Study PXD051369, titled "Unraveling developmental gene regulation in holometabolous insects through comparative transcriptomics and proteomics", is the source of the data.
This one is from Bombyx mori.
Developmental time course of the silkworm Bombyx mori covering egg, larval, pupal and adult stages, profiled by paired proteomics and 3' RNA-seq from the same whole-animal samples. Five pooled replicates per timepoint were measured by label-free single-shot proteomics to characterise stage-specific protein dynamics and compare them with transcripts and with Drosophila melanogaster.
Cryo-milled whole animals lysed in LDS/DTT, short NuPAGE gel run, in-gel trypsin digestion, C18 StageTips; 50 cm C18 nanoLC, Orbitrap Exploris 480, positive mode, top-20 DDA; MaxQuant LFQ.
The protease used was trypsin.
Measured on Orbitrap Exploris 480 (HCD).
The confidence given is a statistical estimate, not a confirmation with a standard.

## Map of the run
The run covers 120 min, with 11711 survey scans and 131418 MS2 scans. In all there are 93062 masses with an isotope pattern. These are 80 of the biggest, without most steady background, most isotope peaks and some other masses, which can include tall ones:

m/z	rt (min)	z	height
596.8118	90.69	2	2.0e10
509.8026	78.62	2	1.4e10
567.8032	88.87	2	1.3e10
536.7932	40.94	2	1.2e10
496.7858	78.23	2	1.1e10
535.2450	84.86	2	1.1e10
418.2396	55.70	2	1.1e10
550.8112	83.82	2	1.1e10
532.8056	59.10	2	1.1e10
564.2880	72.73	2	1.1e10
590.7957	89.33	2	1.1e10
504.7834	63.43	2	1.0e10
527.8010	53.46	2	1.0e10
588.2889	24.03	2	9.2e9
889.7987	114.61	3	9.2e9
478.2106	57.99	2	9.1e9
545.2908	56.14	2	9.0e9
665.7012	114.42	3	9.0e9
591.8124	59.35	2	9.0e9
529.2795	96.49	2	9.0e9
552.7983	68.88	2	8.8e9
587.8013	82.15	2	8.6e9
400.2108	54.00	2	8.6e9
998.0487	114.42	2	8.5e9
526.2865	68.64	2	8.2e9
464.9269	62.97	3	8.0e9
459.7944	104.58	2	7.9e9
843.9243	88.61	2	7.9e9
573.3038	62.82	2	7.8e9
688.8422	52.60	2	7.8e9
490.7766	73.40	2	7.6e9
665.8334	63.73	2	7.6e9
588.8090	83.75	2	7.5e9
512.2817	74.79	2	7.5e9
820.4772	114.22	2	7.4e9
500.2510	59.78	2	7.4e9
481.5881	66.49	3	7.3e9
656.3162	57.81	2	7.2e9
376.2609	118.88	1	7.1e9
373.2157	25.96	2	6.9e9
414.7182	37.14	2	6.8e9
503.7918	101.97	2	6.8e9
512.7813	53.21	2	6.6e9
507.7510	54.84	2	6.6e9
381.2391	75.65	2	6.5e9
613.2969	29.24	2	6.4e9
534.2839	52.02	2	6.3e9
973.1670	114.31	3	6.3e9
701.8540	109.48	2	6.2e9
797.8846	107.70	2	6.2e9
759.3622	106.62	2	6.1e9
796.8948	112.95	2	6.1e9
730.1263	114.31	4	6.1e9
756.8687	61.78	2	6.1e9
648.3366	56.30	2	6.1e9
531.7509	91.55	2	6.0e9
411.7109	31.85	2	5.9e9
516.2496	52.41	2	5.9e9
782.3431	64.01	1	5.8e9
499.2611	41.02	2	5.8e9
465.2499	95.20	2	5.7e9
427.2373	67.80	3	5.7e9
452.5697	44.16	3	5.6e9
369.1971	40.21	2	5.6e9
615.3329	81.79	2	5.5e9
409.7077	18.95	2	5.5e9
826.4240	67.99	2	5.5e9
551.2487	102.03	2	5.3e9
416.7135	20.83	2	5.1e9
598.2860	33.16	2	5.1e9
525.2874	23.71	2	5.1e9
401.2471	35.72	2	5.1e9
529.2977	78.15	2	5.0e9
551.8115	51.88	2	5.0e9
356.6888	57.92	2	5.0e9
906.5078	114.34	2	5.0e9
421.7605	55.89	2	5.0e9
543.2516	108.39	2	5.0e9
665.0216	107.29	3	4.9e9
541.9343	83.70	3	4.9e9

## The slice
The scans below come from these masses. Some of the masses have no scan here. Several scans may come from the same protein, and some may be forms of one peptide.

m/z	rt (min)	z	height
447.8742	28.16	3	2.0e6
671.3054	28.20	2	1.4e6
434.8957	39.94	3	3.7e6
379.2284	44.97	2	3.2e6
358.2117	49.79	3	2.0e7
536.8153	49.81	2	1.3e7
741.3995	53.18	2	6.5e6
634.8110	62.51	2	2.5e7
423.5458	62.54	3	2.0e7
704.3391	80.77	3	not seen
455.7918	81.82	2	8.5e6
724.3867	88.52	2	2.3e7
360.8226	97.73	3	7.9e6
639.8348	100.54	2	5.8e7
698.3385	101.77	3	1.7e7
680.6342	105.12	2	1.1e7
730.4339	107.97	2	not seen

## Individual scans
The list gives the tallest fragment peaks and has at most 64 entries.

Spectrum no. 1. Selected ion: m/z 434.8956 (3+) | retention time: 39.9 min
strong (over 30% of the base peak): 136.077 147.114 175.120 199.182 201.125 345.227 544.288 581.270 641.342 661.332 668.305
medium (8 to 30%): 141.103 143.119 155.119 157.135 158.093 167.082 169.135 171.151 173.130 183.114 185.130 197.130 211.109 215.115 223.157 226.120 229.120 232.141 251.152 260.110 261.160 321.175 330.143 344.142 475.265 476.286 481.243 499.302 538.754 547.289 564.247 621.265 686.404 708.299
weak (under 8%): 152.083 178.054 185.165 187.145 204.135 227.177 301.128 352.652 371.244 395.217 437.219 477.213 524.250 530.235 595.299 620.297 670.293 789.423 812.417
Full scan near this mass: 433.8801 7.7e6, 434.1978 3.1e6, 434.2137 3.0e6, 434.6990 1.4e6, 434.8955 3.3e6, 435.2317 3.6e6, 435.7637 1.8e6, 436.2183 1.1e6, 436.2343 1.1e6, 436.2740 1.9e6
Best candidate: LLDGDKNSDLGR
Confidence: confident, 99%
Alternative assignments: none
Source protein: Cullin-1 (A0A8R1WRU8)
Peak labels: y1 +R 175.120, y2 +G 232.141, y3 +L 345.227, y5 +SD 547.289, y6 +N 661.332, y7 +K 789.423, y7++ 395.217, y9++ +GD 481.243, y10++ +D 538.754, y11++ +L 595.299, b2 +LL 227.177, y1-NH3 158.093, y2-NH3 215.115, a2 199.182

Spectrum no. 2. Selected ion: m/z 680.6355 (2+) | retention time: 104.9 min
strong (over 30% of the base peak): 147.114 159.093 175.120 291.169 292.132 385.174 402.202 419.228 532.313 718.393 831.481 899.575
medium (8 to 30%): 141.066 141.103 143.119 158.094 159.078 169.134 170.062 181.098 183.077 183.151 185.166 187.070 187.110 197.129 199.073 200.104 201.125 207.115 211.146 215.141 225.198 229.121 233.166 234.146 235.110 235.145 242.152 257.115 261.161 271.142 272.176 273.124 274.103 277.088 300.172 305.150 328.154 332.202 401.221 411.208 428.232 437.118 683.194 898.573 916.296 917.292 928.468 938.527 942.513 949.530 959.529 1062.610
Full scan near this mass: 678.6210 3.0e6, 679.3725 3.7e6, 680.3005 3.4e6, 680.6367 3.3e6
Best candidate: unknown

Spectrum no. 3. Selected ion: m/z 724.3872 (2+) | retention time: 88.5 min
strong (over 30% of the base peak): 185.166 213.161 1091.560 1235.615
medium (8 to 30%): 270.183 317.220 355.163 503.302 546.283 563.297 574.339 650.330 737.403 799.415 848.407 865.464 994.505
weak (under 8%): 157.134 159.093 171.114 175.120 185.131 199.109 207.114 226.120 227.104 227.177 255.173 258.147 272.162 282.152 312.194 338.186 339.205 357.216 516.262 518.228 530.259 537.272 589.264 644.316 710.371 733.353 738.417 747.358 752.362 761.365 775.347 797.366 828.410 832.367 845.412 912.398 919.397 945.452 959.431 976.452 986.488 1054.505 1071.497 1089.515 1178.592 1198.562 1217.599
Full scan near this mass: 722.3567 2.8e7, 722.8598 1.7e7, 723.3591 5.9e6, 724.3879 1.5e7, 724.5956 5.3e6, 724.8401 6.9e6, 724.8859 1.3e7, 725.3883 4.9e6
Best candidate: VIGSPEQYAWGIK
Confidence: leaning, 75%
Alternative assignments: none
Peak labels: y3 +GIK 317.220, y4 +W 503.302, y5 +A 574.339, y6 +Y 737.403, y7 +Q 865.464, y8 +E 994.505, y9 +P 1091.560, y9++ 546.283, y10 +S 1178.592, y11 +G 1235.615, b2 +VI 213.161, b3 +G 270.183, b4 +S 357.216, y9-H2O++ 537.272, y11-H2O 1217.599, b4-H2O 339.205, a2 185.166, int IG 171.114, int PE-CO 199.109, int PE 227.104, int IGS 258.147, int PEQ 355.163, int PEQY 518.228, int PEQYA 589.264, int PEQYAW 775.347, immonium W 159.093

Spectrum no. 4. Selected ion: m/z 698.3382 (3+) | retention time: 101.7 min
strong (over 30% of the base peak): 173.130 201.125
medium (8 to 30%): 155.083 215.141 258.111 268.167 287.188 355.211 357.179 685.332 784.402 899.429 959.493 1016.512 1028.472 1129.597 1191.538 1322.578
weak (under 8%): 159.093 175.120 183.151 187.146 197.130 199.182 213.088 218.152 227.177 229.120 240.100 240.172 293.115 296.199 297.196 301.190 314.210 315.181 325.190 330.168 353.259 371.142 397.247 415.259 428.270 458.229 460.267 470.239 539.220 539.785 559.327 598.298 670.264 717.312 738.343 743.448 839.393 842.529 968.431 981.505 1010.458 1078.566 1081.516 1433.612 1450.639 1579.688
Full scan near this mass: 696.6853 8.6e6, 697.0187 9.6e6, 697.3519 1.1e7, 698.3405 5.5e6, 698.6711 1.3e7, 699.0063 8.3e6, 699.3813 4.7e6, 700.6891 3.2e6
Best candidate: SLLTVEQMYEDVSQDHAK
Confidence: confident, 99%
Alternative assignments: none
Source protein: Ubiquitin-like-conjugating enzyme ATG3 (100216351, B7TYK4)
Peak labels: y2 +AK 218.152, y3 +H 355.211, y4 +D 470.239, y5 +Q 598.298, y6 +S 685.332, y7 +V 784.402, y8 +D 899.429, y9 +E 1028.472, y10 +Y 1191.538, y11 +M 1322.578, y12 +Q 1450.639, y13 +E 1579.688, b2 +SL 201.125, b3 +L 314.210, b4 +T 415.259, y9-H2O 1010.458, y12-NH3 1433.612, y12-NH3++ 717.312, b3-H2O 296.199, b4-H2O 397.247, a2 173.130, int LT-CO 187.146, int LT-H2O 197.130, int LL-CO 199.182, int LT 215.141, int LL 227.177, int VE 229.120, int EQ-H2O 240.100, int EQ 258.111, int YE 293.115, int TVE 330.168, int VEQ 357.179, int TVEQ 458.229
Probable second peptide in the scan: GPIIGPDTWLEAK, 2+, precursor 698.88. Ions: b2 155.083, b3 268.167, y8 959.493, y9 1016.512, y10 1129.597

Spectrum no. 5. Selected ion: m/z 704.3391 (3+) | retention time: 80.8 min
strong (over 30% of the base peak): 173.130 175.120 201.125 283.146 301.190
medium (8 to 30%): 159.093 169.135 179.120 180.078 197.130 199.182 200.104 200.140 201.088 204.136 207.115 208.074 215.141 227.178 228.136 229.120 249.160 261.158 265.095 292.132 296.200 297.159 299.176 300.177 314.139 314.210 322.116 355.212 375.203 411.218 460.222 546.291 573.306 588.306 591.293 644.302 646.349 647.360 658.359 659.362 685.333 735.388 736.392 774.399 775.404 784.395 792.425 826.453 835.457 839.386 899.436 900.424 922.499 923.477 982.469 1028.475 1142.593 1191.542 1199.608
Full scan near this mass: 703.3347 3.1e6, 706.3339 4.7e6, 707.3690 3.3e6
Best candidate: SLLTVEQM[+15.9949]YEDVSQDHAK at M+2
Confidence: fairly confident, 90%
Alternative assignments: none
Source protein: Ubiquitin-like-conjugating enzyme ATG3 (100216351, B7TYK4)
Peak labels: y3 +HAK 355.212, y6 +SQD 685.333, y7 +V 784.395, y8 +D 899.436, y9 +E 1028.475, y10 +Y 1191.542, b2 +SL 201.125, b3 +L 314.210, y2-H2O 200.140, b3-H2O 296.200, a2 173.130

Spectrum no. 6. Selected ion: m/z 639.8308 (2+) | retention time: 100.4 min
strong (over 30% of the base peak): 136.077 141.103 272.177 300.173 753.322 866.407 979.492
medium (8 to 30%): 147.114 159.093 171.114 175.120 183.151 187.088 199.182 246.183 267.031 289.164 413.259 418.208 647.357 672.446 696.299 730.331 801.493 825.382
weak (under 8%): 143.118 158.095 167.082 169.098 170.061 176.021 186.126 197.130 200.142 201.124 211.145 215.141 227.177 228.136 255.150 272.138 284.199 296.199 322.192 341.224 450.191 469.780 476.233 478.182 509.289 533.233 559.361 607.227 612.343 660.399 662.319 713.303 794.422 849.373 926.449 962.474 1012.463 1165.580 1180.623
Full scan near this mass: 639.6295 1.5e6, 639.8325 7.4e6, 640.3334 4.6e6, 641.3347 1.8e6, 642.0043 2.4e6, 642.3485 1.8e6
Best candidate: LWLIGYDENR
Confidence: confident, 99%
Alternative assignments: none
Source protein: Ubiquitin-like-conjugating enzyme ATG3 (100216351, B7TYK4)
Peak labels: y1 +R 175.120, y2 +N 289.164, y3 +E 418.208, y4 +D 533.233, y5 +Y 696.299, y6 +G 753.322, y7 +I 866.407, y8 +L 979.492, y9 +W 1165.580, b2 +LW 300.173, b3 +L 413.259, y1-NH3 158.095, y2-NH3 272.138, y7-NH3 849.373, a2 272.177, int IG-CO 143.118, int IG 171.114, int LI-CO 199.182, int LI 227.177, int LIG 284.199, immonium Y 136.077, immonium W 159.093

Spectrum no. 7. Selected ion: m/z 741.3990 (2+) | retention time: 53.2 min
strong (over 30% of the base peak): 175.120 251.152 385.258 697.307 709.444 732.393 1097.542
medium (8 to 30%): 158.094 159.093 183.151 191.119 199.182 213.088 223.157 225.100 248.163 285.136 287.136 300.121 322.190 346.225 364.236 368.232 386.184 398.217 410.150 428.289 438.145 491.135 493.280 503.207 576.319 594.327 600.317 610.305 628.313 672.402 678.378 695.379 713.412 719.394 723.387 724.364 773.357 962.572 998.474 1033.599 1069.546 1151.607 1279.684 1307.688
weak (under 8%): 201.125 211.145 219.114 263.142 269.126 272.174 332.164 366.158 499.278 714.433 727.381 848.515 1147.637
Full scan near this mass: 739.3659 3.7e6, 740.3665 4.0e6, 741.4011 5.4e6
Best candidate: [+42.0106]-STSNANRPQVPLR
Confidence: fairly confident, 90%
Alternative assignments: none
Source protein: Cullin-1 (A0A8R1WRU8)
Peak labels: y1 +R 175.120, y3 +PL 385.258, y6 +PQV 709.444, b5 503.207, b7 +NR 773.357, b9 +PQ 998.474, b10 +V 1097.542, b12 +PL 1307.688, y1-NH3 158.094, y3-NH3 368.232, y7-NH3 848.515, y8-NH3 962.572, y9-NH3 1033.599, y10-NH3 1147.637, b2-H2O 213.088, b3-H2O 300.121, a10 1069.546, a12 1279.684, parent-H2O++ 732.393

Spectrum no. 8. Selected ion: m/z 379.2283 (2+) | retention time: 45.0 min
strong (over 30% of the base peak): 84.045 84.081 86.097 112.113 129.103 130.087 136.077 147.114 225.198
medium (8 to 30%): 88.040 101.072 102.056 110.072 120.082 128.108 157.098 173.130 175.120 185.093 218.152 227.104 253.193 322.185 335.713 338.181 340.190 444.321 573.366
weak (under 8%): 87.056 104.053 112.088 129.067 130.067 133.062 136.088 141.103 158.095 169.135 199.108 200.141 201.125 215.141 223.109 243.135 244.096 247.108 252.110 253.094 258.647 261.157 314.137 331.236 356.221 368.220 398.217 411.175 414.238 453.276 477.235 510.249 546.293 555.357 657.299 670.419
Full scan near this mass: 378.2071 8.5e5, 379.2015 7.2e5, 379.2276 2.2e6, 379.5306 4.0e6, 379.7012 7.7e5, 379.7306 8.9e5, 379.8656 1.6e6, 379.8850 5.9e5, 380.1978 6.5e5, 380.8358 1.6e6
Best candidate: SPELLAK
Confidence: confident, 99%
Alternative assignments: none
Source protein: Cullin-1 (A0A8R1WRU8)
Peak labels: y1 +K 147.114, y2 +A 218.152, y3 +L 331.236, y4 +L 444.321, y5 +E 573.366, y6 +P 670.419, y6++ 335.713, b2 +SP 185.093, b3 +E 314.137, y1-H2O 129.103, y1-NH3 130.087, y2-H2O 200.141, y2-NH3 201.125, y5-H2O 555.357, a2 157.098, int PEL 340.190, int ELL 356.221, int PELL 453.276, immonium E-H2O 84.045, immonium K-NH3 84.081, immonium L/I 86.097, immonium E 102.056

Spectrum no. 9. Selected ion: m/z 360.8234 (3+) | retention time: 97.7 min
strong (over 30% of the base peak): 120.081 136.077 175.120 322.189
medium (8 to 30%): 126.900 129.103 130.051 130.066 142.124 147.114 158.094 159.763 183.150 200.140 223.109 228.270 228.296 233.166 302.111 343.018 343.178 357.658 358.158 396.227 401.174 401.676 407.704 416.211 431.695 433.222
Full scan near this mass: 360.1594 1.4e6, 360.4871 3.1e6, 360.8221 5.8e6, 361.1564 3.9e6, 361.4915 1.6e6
Best candidate: none found

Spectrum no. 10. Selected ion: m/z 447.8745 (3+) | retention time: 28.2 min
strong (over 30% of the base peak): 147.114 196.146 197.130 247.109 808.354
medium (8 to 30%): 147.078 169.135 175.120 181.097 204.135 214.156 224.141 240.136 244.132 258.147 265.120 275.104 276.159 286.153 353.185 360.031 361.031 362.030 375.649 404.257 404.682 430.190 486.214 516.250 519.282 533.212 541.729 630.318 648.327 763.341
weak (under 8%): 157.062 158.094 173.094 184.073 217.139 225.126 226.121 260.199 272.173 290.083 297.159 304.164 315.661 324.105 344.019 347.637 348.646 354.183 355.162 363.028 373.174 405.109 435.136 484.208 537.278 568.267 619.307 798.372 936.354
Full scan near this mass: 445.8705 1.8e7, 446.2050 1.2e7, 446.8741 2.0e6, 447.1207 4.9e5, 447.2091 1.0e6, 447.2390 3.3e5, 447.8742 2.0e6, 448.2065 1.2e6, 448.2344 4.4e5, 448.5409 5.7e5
Best candidate: QIEYC[+57.0215]EDKEK
Confidence: confident, 99%
Alternative assignments: none
Source protein: Ubiquitin-like-conjugating enzyme ATG3 (100216351, B7TYK4)
Peak labels: y1 +K 147.114, y2 +E 276.159, y3 +K 404.257, y4 +D 519.282, y5 +E 648.327, y6 +C[+57.0215] 808.354, y6++ 404.682, y7++ +Y 486.214, y2-H2O 258.147, y5-H2O 630.318, y5-H2O++ 315.661, y8-H2O++ 541.729, b2-H2O 224.141, b2-NH3 225.126, b3-H2O 353.185, b4-H2O 516.250, a2 214.156, int EDK-H2O 355.162, int EDK 373.174, int C[+57.0215]ED 405.109

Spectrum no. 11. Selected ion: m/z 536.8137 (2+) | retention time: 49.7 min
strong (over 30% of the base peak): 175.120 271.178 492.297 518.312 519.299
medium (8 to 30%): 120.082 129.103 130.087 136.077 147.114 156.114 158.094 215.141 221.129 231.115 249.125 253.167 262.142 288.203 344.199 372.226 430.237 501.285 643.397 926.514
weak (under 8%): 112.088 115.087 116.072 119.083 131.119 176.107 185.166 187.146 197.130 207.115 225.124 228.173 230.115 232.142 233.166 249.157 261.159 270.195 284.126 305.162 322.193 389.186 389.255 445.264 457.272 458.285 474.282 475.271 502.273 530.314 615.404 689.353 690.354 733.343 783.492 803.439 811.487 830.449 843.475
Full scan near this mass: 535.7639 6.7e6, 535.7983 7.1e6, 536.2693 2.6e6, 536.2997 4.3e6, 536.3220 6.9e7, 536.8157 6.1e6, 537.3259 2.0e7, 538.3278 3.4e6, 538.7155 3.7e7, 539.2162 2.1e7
Best candidate: IRPYLPADK
Confidence: fairly confident, 90%
Alternative assignments: none
Source protein: Ubiquitin-like-conjugating enzyme ATG3 (100216351, B7TYK4)
Peak labels: y1 +K 147.114, y2 +D 262.142, y4 +PA 430.237, y7 +PYL 803.439, b2 +IR 270.195, b4 +PY 530.314, b5 +L 643.397, b7 +PA 811.487, b8 +D 926.514, y1-H2O 129.103, y1-NH3 130.087, y6-NH3 689.353, b2-NH3 253.167, a5 615.404, a7 783.492, immonium R-NH3 112.088, immonium Y 136.077

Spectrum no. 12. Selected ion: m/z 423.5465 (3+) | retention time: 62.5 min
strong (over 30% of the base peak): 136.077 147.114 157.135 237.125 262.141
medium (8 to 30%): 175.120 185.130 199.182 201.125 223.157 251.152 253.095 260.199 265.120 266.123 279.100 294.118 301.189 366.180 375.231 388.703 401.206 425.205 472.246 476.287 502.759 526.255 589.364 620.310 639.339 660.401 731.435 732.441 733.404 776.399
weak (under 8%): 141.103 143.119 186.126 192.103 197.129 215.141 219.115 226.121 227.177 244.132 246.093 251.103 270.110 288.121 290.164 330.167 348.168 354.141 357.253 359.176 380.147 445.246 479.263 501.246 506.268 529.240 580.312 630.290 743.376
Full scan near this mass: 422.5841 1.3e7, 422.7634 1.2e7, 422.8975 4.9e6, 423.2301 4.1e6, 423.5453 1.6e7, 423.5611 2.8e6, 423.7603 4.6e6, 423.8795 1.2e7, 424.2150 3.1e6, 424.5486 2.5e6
Best candidate: TYDLHITYDK
Confidence: confident, 99%
Alternative assignments: none
Source protein: Ubiquitin-like-conjugating enzyme ATG3 (100216351, B7TYK4)
Peak labels: y1 +K 147.114, y2 +D 262.141, y3 +Y 425.205, y4 +T 526.255, y5 +I 639.339, y6 +H 776.399, y6++ 388.703, y7++ +L 445.246, y8++ +D 502.759, b2 +TY 265.120, b3 +D 380.147, b5 +LH 630.290, b6 +I 743.376, y2-H2O 244.132, a2 237.125, int IT-H2O 197.129, int IT 215.141, int LH-CO 223.157, int YD-CO 251.103, int LH 251.152, int YD 279.100, int DLH 366.180, int DLHI 479.263, immonium Y 136.077

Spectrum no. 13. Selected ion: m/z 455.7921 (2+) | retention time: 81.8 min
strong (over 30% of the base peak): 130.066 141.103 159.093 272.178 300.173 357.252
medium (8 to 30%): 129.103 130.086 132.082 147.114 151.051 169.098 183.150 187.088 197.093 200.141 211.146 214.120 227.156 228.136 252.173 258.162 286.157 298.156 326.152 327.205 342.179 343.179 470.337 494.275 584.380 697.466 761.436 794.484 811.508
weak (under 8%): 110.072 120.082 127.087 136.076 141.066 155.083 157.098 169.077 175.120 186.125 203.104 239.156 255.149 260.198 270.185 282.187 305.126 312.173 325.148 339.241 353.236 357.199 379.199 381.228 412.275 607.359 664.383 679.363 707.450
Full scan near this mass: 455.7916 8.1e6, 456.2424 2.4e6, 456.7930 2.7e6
Best candidate: VNINIPLK
Confidence: confident, 99%
Alternative assignments: none
Source protein: Cullin-1 (A0A8R1WRU8)
Peak labels: y1 +K 147.114, y2 +L 260.198, y3 +P 357.252, y4 +I 470.337, y5 +N 584.380, y6 +I 697.466, y7 +N 811.508, b2 +VN 214.120, b3 +I 327.205, y1-H2O 129.103, y1-NH3 130.086, y3-H2O 339.241, y4-NH3++ 227.156, y7-NH3 794.484, b2-NH3 197.093, a2 186.125, int NIN 342.179

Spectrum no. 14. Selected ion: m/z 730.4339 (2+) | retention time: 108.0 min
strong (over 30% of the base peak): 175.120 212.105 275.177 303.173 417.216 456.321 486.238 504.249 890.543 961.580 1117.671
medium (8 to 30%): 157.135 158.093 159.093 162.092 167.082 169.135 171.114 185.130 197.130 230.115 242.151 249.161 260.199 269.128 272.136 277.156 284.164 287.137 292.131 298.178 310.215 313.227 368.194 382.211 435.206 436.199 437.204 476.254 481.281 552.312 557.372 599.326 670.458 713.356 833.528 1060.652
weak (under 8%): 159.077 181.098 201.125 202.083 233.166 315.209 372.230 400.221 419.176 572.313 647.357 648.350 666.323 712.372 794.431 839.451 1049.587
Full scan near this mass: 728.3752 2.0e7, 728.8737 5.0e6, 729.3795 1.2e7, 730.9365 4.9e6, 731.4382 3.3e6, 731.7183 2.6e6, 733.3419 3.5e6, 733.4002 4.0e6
Best candidate: GTALGVAGYLTPVLK
Confidence: confident, 99%
Alternative assignments: none
Source protein: Ubiquitin-like-conjugating enzyme ATG3 (100216351, B7TYK4)
Peak labels: y2 +LK 260.199, y4 +PV 456.321, y5 +T 557.372, y6 +L 670.458, y7 +Y 833.528, y8 +G 890.543, y9 +A 961.580, y10 +V 1060.652, y11 +G 1117.671, b2 +GT 159.077, b3 +A 230.115, b5 +LG 400.221, b3-H2O 212.105, b5-H2O 382.211, b6-H2O 481.281, b7-H2O 552.312, a5 372.230, int AL-CO 157.135, int PV-CO 169.135, int LG 171.114, int AL 185.130, int PV 197.130, int ALG 242.151, int YL-CO 249.161, int YL 277.156, int AGY 292.131, int TPV 298.178, int PVL 310.215

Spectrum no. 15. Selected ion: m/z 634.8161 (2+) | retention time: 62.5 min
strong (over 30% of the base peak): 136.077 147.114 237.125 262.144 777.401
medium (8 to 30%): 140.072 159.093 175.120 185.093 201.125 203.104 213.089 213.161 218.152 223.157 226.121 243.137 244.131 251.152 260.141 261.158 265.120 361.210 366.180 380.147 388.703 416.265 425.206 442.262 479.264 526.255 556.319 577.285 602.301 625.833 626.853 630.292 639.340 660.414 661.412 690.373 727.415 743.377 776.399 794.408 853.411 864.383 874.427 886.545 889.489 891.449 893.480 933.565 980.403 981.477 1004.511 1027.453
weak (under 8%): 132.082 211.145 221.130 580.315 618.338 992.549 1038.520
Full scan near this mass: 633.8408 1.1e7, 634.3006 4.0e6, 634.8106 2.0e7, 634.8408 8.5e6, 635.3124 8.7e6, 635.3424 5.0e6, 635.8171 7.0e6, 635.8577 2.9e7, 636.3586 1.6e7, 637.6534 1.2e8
Same neutral mass as scan 12, at another charge and at about the same time. Recurring here: that scan's b6, y1, y2, y3, y4, y5, y6 and y6++.
Best candidate: TYDLHITYDK
Confidence: confident, 99%
Alternative assignments: none
Source protein: Ubiquitin-like-conjugating enzyme ATG3 (100216351, B7TYK4)
Peak labels: y1 +K 147.114, y2 +D 262.144, y3 +Y 425.206, y4 +T 526.255, y5 +I 639.340, y6 +H 776.399, y6++ 388.703, y7 +L 889.489, y8 +D 1004.511, b2 +TY 265.120, b3 +D 380.147, b5 +LH 630.292, b6 +I 743.377, y2-H2O 244.131, a2 237.125, a5 602.301, int LH-CO 223.157, int LH 251.152, int DLH 366.180, int DLHI 479.264, immonium Y 136.077

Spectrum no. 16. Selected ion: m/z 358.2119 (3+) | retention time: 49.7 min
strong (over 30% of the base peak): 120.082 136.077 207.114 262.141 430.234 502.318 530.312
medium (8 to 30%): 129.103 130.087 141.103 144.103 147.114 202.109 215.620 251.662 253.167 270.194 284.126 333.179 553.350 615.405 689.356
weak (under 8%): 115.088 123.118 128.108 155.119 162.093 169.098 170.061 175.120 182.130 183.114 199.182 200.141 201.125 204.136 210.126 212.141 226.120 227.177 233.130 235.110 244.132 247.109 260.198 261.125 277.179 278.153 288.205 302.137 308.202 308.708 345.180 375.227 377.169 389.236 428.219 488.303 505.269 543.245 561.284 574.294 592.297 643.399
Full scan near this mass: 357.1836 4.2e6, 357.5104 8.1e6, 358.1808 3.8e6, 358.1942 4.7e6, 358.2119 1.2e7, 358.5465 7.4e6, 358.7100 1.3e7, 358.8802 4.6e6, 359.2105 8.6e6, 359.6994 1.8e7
The same neutral mass as scan 11, at another charge and at about the same time. The peaks in common include scan 11's b2, b4, b5, y1, y2 and y4.
Best candidate: IRPYLPADK
Confidence: confident, 99%
Alternative assignments: none
Source protein: Ubiquitin-like-conjugating enzyme ATG3 (100216351, B7TYK4)
Peak labels: y1 +K 147.114, y2 +D 262.141, y3 +A 333.179, y4 +P 430.234, y4++ 215.620, b2 +IR 270.194, b4 +PY 530.312, b5 +L 643.399, y1-H2O 129.103, y1-NH3 130.087, y2-H2O 244.132, y6-NH3 689.356, y6-NH3++ 345.180, b2-NH3 253.167, b3-H2O++ 175.120, a4 502.318, a5 615.405, int PAD 284.126, immonium Y 136.077

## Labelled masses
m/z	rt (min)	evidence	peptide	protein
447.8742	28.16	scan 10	QIEYC[+57.0215]EDKEK	Ubiquitin-like-conjugating enzyme ATG3 (B7TYK4)
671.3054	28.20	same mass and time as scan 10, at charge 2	QIEYC[+57.0215]EDKEK	Ubiquitin-like-conjugating enzyme ATG3 (B7TYK4)
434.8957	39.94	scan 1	LLDGDKNSDLGR	Cullin-1 (A0A8R1WRU8)
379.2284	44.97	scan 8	SPELLAK	Cullin-1 (A0A8R1WRU8)
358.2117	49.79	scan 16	IRPYLPADK	Ubiquitin-like-conjugating enzyme ATG3 (B7TYK4)
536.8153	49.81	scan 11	IRPYLPADK	Ubiquitin-like-conjugating enzyme ATG3 (B7TYK4)
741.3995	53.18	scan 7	[+42.0106]-STSNANRPQVPLR	Cullin-1 (A0A8R1WRU8)
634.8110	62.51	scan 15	TYDLHITYDK	Ubiquitin-like-conjugating enzyme ATG3 (B7TYK4)
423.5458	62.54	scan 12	TYDLHITYDK	Ubiquitin-like-conjugating enzyme ATG3 (B7TYK4)
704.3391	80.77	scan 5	SLLTVEQM[+15.9949]YEDVSQDHAK at M+2	Ubiquitin-like-conjugating enzyme ATG3 (B7TYK4)
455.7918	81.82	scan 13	VNINIPLK	Cullin-1 (A0A8R1WRU8)
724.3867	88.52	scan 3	VIGSPEQYAWGIK (uncertain)	-
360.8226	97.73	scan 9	unknown	-
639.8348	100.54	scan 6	LWLIGYDENR	Ubiquitin-like-conjugating enzyme ATG3 (B7TYK4)
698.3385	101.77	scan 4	SLLTVEQMYEDVSQDHAK	Ubiquitin-like-conjugating enzyme ATG3 (B7TYK4)
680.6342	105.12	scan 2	unknown	-
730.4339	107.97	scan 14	GTALGVAGYLTPVLK	Ubiquitin-like-conjugating enzyme ATG3 (B7TYK4)

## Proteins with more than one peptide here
- Scans 1, 7, 8 and 13: 4 peptides of Cullin-1 (A0A8R1WRU8). These scans cover residues 2-14, 321-332, 429-435 and 690-697 of its 784 residues.
- Scans 4, 5, 6, 10, 11, 12, 14, 15 and 16: 6 peptides of Ubiquitin-like-conjugating enzyme ATG3 (100216351, B7TYK4). These scans cover residues 10-24, 63-71, 87-96, 207-216 and 223-250 of its 323 residues.